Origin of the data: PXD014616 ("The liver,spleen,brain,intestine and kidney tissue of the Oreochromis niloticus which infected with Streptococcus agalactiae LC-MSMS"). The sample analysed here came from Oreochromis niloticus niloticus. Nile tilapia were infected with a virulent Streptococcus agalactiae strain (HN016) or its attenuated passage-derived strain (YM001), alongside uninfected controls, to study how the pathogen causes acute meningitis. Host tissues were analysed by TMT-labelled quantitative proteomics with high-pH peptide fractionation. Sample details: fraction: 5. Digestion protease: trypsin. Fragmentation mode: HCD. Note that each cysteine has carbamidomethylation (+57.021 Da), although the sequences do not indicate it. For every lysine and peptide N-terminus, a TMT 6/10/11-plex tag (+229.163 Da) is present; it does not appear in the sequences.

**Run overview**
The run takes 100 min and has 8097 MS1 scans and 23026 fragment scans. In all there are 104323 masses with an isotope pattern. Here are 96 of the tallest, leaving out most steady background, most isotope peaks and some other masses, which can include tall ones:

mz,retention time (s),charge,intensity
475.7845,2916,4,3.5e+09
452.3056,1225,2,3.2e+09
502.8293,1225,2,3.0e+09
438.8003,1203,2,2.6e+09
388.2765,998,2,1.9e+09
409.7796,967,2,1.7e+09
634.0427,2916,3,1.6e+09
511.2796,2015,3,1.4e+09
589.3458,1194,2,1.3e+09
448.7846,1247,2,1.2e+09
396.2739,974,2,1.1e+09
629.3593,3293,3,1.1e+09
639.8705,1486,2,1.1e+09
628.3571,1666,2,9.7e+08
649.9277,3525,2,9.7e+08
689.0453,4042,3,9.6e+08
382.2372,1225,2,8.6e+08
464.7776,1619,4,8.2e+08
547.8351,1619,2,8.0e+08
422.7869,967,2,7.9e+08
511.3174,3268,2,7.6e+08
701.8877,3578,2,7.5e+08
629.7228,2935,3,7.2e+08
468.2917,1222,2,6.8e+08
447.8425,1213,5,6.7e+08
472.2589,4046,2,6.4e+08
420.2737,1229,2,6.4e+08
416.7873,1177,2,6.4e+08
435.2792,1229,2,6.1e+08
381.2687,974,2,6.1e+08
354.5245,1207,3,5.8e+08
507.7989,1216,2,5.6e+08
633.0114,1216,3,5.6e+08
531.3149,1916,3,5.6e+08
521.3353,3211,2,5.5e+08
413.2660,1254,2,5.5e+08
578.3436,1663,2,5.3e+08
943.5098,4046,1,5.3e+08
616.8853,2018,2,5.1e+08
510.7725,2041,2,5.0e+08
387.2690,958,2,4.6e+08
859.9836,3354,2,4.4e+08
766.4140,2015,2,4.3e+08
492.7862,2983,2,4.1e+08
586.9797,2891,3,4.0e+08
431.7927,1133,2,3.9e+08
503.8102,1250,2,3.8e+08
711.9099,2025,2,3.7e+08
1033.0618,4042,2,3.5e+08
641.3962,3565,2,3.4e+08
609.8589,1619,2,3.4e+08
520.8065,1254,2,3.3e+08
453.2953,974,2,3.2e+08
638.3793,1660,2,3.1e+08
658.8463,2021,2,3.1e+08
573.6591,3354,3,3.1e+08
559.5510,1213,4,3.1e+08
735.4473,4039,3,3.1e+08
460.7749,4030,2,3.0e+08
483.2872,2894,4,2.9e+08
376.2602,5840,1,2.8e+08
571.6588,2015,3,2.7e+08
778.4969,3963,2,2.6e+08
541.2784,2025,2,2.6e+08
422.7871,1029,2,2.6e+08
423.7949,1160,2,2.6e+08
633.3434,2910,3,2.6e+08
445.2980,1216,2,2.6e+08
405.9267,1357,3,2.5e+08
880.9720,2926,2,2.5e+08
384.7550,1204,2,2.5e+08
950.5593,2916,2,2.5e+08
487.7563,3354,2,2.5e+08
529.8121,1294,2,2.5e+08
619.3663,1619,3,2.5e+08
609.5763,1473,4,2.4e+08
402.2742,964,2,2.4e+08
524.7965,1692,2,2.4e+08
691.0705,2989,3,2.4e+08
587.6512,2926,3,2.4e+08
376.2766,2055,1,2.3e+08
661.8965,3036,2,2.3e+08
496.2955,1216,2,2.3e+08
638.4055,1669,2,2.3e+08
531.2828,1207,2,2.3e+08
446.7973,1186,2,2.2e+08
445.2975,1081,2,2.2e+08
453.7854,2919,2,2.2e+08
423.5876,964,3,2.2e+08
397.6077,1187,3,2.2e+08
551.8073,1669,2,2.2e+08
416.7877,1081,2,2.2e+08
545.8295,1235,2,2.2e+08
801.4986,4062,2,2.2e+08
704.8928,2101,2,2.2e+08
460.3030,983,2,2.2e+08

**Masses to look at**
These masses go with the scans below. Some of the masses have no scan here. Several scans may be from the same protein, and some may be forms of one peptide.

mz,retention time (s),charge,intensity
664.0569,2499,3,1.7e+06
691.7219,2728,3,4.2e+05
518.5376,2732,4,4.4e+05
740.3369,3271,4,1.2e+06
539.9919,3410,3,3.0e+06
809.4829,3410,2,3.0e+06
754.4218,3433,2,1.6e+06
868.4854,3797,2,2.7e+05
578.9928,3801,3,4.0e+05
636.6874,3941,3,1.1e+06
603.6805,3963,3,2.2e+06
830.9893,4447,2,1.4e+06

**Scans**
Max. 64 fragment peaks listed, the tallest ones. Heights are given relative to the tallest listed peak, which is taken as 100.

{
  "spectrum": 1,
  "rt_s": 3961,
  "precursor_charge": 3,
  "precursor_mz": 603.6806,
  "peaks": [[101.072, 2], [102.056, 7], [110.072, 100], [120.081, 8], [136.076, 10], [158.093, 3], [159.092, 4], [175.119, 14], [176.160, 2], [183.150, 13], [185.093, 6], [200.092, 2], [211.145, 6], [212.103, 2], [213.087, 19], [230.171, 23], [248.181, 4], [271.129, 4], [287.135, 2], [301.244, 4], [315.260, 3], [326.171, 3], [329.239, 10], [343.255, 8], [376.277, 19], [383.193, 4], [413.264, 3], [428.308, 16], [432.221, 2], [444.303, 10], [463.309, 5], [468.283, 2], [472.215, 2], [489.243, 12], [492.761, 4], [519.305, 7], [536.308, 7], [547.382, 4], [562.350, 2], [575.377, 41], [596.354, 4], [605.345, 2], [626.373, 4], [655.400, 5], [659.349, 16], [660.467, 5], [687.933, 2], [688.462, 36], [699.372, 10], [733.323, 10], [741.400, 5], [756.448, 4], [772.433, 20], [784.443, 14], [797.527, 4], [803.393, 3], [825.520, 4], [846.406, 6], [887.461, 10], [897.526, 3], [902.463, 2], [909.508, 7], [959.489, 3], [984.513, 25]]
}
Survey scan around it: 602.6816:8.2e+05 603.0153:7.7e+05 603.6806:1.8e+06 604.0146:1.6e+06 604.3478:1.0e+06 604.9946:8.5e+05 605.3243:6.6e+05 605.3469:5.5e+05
Ion assignments:
imm. E: 102.056
imm. H: 110.072
imm. F: 120.081
y1-NH3: 158.093
y1: 175.119
internal PD-CO: 185.093
internal PD: 213.087
tag ion: 230.171
y2-NH3: 287.135
a1: 301.244
internal PDL: 326.171
b1: 329.239
internal PDLG: 383.193
b5²⁺: 413.264
b2: 428.308
y4: 432.221
y5-NH3: 472.215
y5: 489.243
y10²⁺: 492.761
b7²⁺: 519.305
a3: 547.382
b3: 575.377
y7: 659.349
a4: 660.467
b4: 688.462
y8: 772.433
a5: 797.527
b5: 825.520
y9: 887.461
y10: 984.513
Plausible peptides:
1) VVFLHPDLGIGGAER [very high]
Protein: Alpha-1,3/1,6-mannosyltransferase ALG2 (ALG2, I3JFE7)

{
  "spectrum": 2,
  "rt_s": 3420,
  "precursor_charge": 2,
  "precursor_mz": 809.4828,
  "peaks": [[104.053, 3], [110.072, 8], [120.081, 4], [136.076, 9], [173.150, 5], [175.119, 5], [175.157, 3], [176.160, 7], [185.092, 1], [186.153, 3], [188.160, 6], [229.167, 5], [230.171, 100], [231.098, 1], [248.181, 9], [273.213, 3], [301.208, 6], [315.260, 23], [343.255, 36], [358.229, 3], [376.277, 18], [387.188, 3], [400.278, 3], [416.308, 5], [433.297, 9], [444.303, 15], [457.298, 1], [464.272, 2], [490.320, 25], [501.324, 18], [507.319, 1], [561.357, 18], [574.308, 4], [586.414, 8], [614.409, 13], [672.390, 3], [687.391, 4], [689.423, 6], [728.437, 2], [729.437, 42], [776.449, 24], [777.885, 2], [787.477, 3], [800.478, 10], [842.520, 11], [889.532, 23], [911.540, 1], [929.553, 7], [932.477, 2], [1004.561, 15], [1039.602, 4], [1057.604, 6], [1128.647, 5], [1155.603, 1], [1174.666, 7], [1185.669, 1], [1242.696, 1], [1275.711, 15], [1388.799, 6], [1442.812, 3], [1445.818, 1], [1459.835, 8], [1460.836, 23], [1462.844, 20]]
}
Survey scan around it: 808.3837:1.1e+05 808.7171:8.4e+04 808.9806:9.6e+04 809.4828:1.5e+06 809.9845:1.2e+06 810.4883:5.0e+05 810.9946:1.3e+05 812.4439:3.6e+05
Ion assignments:
tag ion: 230.171
a1: 315.260
b1: 343.255
y1: 376.277
internal TGID: 387.188
a2: 416.308
y2: 433.297
b2: 444.303
y3: 490.320
b3: 501.324
y4: 561.357
a4: 586.414
b4: 614.409
y5-NH3: 672.390
y5: 689.423
b5: 729.437
y6: 776.449
precursor-H2O²⁺: 800.478
b6: 842.520
y7: 889.532
b7-H2O: 911.540
b7: 929.553
y8: 1004.561
b8-H2O: 1039.602
b8: 1057.604
b9: 1128.647
y10: 1174.666
b10: 1185.669
b11: 1242.696
y11: 1275.711
Plausible peptides:
1) LTGIDISQAGGK [very high]
Protein: Flotillin (FLOT1, A0A669BWN0)

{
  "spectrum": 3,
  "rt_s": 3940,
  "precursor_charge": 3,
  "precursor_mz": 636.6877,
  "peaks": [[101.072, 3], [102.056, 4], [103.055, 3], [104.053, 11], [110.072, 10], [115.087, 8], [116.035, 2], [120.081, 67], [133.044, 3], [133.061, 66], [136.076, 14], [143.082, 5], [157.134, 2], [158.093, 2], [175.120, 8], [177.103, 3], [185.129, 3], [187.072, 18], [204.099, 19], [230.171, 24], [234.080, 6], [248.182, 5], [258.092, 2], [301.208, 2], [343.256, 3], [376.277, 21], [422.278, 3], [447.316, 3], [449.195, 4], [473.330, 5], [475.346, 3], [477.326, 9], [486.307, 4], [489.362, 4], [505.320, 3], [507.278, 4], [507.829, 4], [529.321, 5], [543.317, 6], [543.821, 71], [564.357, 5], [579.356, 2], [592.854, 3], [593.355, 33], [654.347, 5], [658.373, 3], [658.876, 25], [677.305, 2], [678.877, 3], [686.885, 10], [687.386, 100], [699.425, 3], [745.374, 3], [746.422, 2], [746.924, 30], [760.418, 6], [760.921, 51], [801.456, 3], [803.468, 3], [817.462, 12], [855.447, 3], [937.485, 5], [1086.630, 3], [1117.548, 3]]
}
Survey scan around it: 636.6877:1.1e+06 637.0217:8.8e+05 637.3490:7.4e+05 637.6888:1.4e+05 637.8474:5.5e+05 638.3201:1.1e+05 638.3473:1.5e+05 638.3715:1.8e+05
Ion assignments: -
Plausible peptides: no peptide assigned

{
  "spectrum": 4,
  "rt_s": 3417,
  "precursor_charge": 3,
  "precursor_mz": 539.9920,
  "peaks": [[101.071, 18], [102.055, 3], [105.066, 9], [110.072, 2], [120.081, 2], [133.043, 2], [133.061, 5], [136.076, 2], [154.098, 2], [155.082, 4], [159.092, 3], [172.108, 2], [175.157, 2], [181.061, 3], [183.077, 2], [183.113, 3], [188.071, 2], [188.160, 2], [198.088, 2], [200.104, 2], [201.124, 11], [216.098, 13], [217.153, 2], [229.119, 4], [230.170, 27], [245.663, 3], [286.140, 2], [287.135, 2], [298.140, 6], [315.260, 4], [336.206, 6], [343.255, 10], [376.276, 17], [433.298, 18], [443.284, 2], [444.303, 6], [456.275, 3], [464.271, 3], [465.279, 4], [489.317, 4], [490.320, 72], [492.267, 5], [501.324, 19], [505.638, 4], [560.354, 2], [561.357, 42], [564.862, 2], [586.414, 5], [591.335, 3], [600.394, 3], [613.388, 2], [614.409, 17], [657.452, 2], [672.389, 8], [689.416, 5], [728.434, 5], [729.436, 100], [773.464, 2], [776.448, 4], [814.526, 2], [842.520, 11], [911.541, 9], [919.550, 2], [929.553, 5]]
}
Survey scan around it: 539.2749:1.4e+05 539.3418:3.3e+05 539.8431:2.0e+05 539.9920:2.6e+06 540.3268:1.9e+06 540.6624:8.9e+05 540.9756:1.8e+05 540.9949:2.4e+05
The same neutral mass as scan 2, at another charge and at about the same time. Recurring here: scan 2's b6, b7, y1, y2, y3, y4, y5 and y6.
Ion assignments:
imm. Q: 101.071
internal QA-CO: 172.108
internal IS-H2O: 183.113
internal SQ-H2O: 198.088
internal QA: 200.104
internal IS: 201.124
internal SQ: 216.098
y2²⁺: 217.153
internal ID: 229.119
tag ion: 230.170
y3²⁺: 245.663
internal GID: 286.140
internal SQA: 287.135
a1: 315.260
b1: 343.255
y1: 376.276
y2: 433.298
b2: 444.303
y3: 490.320
b3: 501.324
y4: 561.357
a4: 586.414
b4: 614.409
y5-NH3: 672.389
y5: 689.416
b5: 729.436
y6: 776.448
a6: 814.526
b6: 842.520
b7-H2O: 911.541
b7: 929.553
Plausible peptides:
1) LTGIDISQAGGK [very high]
Protein: Flotillin (FLOT1, A0A669BWN0)

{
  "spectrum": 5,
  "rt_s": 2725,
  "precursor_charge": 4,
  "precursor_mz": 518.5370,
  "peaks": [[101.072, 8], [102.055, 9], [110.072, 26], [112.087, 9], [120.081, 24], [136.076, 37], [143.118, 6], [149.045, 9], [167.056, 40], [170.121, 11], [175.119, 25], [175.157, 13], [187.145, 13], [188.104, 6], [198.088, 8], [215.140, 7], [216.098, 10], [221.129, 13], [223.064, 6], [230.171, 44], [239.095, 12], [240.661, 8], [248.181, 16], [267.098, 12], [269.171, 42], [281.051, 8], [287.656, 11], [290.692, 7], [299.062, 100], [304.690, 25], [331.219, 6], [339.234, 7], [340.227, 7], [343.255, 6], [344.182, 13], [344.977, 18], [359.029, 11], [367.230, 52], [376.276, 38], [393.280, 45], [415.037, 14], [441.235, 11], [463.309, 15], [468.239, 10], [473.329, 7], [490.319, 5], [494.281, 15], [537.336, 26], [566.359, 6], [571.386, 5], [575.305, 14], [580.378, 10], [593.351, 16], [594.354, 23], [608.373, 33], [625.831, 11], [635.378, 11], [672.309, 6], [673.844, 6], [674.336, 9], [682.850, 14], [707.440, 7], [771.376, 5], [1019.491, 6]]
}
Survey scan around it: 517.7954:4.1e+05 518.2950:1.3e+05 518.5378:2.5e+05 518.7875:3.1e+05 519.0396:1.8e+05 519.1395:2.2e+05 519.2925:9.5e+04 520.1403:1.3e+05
Ion assignments:
imm. E: 102.055
imm. H: 110.072
imm. R-NH3: 112.087
imm. F: 120.081
y1: 175.119
tag ion: 230.171
b2²⁺: 240.661
b3²⁺: 269.171
y4²⁺: 287.656
b4²⁺: 304.690
y2: 331.219
a1: 339.234
b1: 367.230
y7²⁺: 468.239
b3: 537.336
y9²⁺: 575.305
a4: 580.378
b4: 608.373
y10²⁺: 625.831
y5-NH3: 672.309
y11-H2O²⁺: 673.844
y11-NH3²⁺: 674.336
y11²⁺: 682.850
b5: 707.440
y6-NH3: 771.376
y8-NH3: 1019.491
Plausible peptides:
1) HLGAVNTITFVDENRR [very high]
Protein: Pre-mRNA-processing factor 17 (CDC40, I3K6Z2)

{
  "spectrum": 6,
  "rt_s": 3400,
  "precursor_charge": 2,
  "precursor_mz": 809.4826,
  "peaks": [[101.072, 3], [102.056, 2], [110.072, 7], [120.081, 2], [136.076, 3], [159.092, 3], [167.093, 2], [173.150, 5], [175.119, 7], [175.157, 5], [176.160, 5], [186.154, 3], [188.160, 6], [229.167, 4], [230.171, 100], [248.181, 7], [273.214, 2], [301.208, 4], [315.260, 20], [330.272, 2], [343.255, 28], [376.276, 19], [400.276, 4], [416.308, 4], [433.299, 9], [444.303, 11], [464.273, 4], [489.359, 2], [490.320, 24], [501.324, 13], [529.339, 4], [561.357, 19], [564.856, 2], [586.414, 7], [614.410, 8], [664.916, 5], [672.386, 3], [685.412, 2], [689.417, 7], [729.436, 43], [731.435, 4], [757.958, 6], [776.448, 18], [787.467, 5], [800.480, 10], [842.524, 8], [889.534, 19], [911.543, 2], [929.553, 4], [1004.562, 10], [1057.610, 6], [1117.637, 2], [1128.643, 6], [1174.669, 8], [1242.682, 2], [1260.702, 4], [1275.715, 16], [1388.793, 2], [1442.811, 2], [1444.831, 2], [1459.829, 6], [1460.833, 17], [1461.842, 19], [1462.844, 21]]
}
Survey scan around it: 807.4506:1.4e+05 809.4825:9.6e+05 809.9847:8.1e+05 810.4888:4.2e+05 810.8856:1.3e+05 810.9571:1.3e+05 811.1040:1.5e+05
Same precursor as scan 2 and at about the same time. Recurring here: that scan's y3, y4, y5, y6, y7, y8, y10 and y11.
Ion assignments:
imm. Q: 101.072
tag ion: 230.171
a1: 315.260
b1: 343.255
y1: 376.276
a2: 416.308
y2: 433.299
b2: 444.303
y3: 490.320
b3: 501.324
y4: 561.357
a4: 586.414
b4: 614.410
y5-NH3: 672.386
y5: 689.417
b5: 729.436
y6: 776.448
precursor-H2O²⁺: 800.480
b6: 842.524
y7: 889.534
b7-H2O: 911.543
b7: 929.553
y8: 1004.562
b8: 1057.610
y9: 1117.637
b9: 1128.643
y10: 1174.669
b11: 1242.682
y11: 1275.715
Plausible peptides:
1) LTGIDISQAGGK [very high]
Protein: Flotillin (FLOT1, A0A669BWN0)

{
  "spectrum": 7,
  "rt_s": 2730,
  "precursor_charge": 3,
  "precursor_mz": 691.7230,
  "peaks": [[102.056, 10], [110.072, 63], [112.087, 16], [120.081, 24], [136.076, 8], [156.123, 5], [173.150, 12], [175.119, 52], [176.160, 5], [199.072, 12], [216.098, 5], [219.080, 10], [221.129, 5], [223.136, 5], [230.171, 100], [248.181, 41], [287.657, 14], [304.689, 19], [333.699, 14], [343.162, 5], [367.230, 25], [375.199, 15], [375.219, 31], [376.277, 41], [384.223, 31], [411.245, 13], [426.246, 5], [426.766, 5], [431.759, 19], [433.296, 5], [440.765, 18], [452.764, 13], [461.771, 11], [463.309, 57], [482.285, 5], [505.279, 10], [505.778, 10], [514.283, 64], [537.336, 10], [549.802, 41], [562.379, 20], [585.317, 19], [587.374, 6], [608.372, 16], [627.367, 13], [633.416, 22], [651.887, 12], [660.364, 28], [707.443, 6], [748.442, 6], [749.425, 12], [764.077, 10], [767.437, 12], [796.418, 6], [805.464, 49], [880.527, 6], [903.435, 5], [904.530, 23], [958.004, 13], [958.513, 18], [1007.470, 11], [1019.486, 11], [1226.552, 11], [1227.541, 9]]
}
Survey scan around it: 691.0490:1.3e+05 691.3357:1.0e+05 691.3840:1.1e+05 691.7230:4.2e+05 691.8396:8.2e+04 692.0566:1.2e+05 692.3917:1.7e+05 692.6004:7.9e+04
Ion assignments:
imm. E: 102.056
imm. H: 110.072
imm. R-NH3: 112.087
imm. F: 120.081
y1: 175.119
y3²⁺: 223.136
tag ion: 230.171
y4²⁺: 287.657
b4²⁺: 304.689
b1: 367.230
b6²⁺: 411.245
b7-H2O²⁺: 452.764
b7²⁺: 461.771
b3: 537.336
b4: 608.372
b5: 707.443
b12²⁺: 749.425
y14²⁺: 796.418
b7-H2O: 904.530
y8-NH3: 1019.486
Plausible peptides:
1) HLGAVNTITFVDENRR with an M+2 precursor [high]
Protein: Pre-mRNA-processing factor 17 (CDC40, I3K6Z2)

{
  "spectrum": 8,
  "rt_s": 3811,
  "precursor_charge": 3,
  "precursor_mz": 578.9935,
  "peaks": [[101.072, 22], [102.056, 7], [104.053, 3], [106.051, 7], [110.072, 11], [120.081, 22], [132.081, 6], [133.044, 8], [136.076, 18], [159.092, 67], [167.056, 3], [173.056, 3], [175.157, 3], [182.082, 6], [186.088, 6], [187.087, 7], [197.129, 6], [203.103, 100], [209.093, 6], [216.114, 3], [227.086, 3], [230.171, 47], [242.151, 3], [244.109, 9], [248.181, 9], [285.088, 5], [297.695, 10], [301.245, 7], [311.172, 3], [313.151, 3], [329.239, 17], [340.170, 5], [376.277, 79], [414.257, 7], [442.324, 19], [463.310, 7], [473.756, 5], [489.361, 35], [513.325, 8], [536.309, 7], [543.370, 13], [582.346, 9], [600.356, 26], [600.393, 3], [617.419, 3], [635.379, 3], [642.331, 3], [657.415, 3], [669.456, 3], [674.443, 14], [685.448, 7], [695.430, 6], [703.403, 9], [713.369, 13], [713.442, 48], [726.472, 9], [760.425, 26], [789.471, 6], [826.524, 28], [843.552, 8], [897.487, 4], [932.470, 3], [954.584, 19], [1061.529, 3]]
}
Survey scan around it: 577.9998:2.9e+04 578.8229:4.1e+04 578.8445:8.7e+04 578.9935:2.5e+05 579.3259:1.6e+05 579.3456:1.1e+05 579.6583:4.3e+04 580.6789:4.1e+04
Ion assignments:
imm. Q: 101.072
imm. C(cam): 133.044
imm. W: 159.092
tag ion: 230.171
a1: 301.245
b1: 329.239
y1: 376.277
b2: 442.324
y2: 489.361
b3: 543.370
y3-NH3: 600.393
y3: 617.419
y4-NH3: 657.415
y4: 674.443
b4: 703.403
b5: 760.425
y5: 789.471
b7: 1061.529
Plausible peptides:
1) VITCGWDGQIK [very high]
Protein: Pre-mRNA-processing factor 17 (CDC40, I3K6Z2)

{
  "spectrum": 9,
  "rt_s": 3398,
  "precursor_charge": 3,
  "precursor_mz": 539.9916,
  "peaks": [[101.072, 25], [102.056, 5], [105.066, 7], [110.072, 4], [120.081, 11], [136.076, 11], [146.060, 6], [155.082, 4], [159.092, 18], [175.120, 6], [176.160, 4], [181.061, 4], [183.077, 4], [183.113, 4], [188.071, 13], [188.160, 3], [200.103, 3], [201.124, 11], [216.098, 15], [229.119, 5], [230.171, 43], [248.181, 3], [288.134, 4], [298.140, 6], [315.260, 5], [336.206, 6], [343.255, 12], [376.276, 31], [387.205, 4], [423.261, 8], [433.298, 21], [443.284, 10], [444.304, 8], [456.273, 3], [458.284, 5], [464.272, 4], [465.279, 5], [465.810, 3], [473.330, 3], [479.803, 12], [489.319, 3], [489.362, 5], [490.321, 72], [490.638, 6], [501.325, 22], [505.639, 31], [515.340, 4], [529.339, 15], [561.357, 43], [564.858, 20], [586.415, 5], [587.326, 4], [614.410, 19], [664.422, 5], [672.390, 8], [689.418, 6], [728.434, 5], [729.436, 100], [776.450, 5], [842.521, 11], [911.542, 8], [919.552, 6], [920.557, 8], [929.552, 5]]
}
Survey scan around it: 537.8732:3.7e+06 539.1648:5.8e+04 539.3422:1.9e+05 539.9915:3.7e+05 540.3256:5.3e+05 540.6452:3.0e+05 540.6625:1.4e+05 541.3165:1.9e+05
The same precursor as scan 4 and at about the same time. Shared peaks include scan 4's b6, b7, y1, y2, y3, y4, y5 and y6.
Ion assignments:
imm. Q: 101.072
internal IS-H2O: 183.113
internal QA: 200.103
internal IS: 201.124
internal SQ: 216.098
internal ID: 229.119
tag ion: 230.171
a1: 315.260
b1: 343.255
y1: 376.276
y2: 433.298
b2: 444.304
a3: 473.330
y3: 490.321
b3: 501.325
y4: 561.357
a4: 586.415
b4: 614.410
y5-NH3: 672.390
y5: 689.418
b5: 729.436
y6: 776.450
b6: 842.521
b7-H2O: 911.542
b7: 929.552
Plausible peptides:
1) LTGIDISQAGGK [very high]
Protein: Flotillin (FLOT1, A0A669BWN0)

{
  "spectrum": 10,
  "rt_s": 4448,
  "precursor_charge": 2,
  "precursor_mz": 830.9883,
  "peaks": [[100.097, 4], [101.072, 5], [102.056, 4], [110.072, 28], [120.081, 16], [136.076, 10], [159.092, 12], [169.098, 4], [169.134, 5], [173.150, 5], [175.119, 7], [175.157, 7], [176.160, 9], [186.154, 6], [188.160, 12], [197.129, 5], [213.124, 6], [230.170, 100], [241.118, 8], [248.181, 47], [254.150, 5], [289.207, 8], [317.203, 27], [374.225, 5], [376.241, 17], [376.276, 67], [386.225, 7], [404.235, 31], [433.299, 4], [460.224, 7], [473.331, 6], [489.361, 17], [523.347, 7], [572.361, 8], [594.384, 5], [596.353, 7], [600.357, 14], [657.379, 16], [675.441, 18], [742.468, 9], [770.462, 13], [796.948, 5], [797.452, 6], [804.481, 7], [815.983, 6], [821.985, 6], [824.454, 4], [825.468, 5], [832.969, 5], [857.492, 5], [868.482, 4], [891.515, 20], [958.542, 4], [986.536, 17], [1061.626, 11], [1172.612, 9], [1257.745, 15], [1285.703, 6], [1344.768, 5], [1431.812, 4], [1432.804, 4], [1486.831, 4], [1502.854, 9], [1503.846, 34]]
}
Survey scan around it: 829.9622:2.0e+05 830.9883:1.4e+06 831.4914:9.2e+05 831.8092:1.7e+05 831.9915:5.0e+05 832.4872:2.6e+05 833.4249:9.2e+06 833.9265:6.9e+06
Ion assignments:
imm. E: 102.056
imm. W: 159.092
internal PV-CO: 169.134
internal PV: 197.129
tag ion: 230.170
internal PVG: 254.150
a1: 289.207
b1: 317.203
a2: 376.241
y1: 376.276
b2-H2O: 386.225
b2: 404.235
y2: 489.361
a4: 572.361
b4: 600.357
b5: 657.379
y3: 675.441
a6: 742.468
b6: 770.462
y4: 804.481
precursor-H2O²⁺: 821.985
b7: 857.492
y5: 891.515
a8: 958.542
b8: 986.536
y7: 1061.626
b9: 1172.612
y9: 1257.745
b10: 1285.703
y10: 1344.768
Plausible peptides:
1) SSPVGISEWLK [very high]
Protein: Electron transfer flavoprotein subunit alpha (ETFA, A0A669CIY5)

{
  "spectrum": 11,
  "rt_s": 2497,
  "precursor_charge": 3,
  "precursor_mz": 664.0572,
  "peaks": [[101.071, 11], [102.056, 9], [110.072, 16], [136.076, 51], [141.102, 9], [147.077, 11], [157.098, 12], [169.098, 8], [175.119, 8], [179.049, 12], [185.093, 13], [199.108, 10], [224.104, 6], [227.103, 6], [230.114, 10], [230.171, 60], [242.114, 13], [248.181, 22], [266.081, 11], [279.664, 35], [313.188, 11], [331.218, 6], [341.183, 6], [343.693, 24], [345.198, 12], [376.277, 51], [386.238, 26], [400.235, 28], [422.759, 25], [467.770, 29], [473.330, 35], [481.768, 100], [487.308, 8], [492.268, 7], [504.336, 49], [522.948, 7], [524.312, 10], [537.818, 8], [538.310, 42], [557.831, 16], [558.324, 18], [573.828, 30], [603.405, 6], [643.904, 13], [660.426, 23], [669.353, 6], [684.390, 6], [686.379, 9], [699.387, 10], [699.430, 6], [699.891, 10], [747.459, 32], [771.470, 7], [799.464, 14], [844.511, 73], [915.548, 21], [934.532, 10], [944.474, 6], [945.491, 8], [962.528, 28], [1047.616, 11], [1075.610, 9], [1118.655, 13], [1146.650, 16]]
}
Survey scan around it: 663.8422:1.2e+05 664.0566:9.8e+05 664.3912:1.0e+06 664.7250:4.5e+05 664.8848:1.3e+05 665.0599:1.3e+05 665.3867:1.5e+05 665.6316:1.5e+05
Ion assignments:
imm. Q: 101.071
imm. Y: 136.076
internal AP-CO: 141.102
internal GV: 157.098
internal AP: 169.098
internal PS: 185.093
internal PSG-H2O: 224.104
tag ion: 230.171
internal PSG: 242.114
b3²⁺: 279.664
internal PSGV: 341.183
b4²⁺: 343.693
y1: 376.277
b5²⁺: 400.235
y6²⁺: 422.759
b6²⁺: 481.768
y2-NH3: 487.308
y2: 504.336
b7²⁺: 538.310
b3: 558.324
b8²⁺: 573.828
y3: 603.405
y4: 660.426
b4-NH3: 669.353
b4: 686.379
y5: 747.459
a5: 771.470
b5: 799.464
y6: 844.511
y7: 915.548
a6: 934.532
b6: 962.528
a7: 1047.616
b7: 1075.610
a8: 1118.655
b8: 1146.650
Plausible peptides:
1) RGDQIYIAPSGVQK [very high]
Protein: Methylthioribulose-1-phosphate dehydratase (APIP, A0A669D747)

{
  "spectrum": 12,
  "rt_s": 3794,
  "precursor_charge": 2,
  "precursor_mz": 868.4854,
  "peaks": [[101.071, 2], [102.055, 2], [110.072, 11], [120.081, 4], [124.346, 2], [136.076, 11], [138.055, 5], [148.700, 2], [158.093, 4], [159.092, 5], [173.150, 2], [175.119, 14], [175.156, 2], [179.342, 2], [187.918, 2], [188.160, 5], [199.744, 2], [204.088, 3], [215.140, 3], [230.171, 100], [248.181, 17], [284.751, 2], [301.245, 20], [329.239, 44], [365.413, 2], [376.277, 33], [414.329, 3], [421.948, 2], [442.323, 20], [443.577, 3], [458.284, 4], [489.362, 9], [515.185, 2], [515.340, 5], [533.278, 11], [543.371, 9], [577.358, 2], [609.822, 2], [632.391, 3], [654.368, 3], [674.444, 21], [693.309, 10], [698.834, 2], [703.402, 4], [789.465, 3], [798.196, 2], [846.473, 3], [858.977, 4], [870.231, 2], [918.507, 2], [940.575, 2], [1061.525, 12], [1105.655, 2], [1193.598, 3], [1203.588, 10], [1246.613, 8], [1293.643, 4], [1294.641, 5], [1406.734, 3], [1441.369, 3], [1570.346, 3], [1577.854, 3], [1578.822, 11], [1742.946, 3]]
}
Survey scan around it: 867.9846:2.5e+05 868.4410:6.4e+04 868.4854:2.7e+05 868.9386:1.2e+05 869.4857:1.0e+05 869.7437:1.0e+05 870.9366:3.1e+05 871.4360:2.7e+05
Ion assignments:
imm. Q: 101.071
imm. W: 159.092
tag ion: 230.171
a1: 301.245
b1: 329.239
y1: 376.277
a2: 414.329
b2: 442.323
y2: 489.362
b3: 543.371
y4: 674.444
b4: 703.402
y5: 789.465
precursor-H2O²⁺: 858.977
b7: 1061.525
b9: 1246.613
y9: 1293.643
y9 M+1: 1294.641
y10: 1406.734
Plausible peptides:
1) VITCGWDGQIK with an M+1 precursor [very high]
Protein: Pre-mRNA-processing factor 17 (CDC40, I3K6Z2)

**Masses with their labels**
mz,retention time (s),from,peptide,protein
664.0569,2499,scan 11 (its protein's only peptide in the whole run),RGDQIYIAPSGVQK,APIP (rests on one peptide)
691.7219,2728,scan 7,HLGAVNTITFVDENRR with an M+2 precursor,CDC40
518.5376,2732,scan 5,HLGAVNTITFVDENRR,CDC40
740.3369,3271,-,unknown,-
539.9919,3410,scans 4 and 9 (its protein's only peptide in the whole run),LTGIDISQAGGK,FLOT1 (rests on one peptide)
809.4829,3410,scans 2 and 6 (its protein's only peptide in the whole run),LTGIDISQAGGK,FLOT1 (rests on one peptide)
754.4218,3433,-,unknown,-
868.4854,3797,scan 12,VITCGWDGQIK with an M+1 precursor,CDC40
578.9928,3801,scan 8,VITCGWDGQIK,CDC40
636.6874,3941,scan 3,unknown,-
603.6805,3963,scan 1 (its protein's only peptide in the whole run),VVFLHPDLGIGGAER,ALG2 (rests on one peptide)
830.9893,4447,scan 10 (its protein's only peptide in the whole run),SSPVGISEWLK,ETFA (rests on one peptide)

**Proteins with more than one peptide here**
- Scans 5, 7, 8 and 12: 2 peptides of Pre-mRNA-processing factor 17 (CDC40, I3K6Z2). These scans cover residues 419-434 and 568-578 of its 581 residues.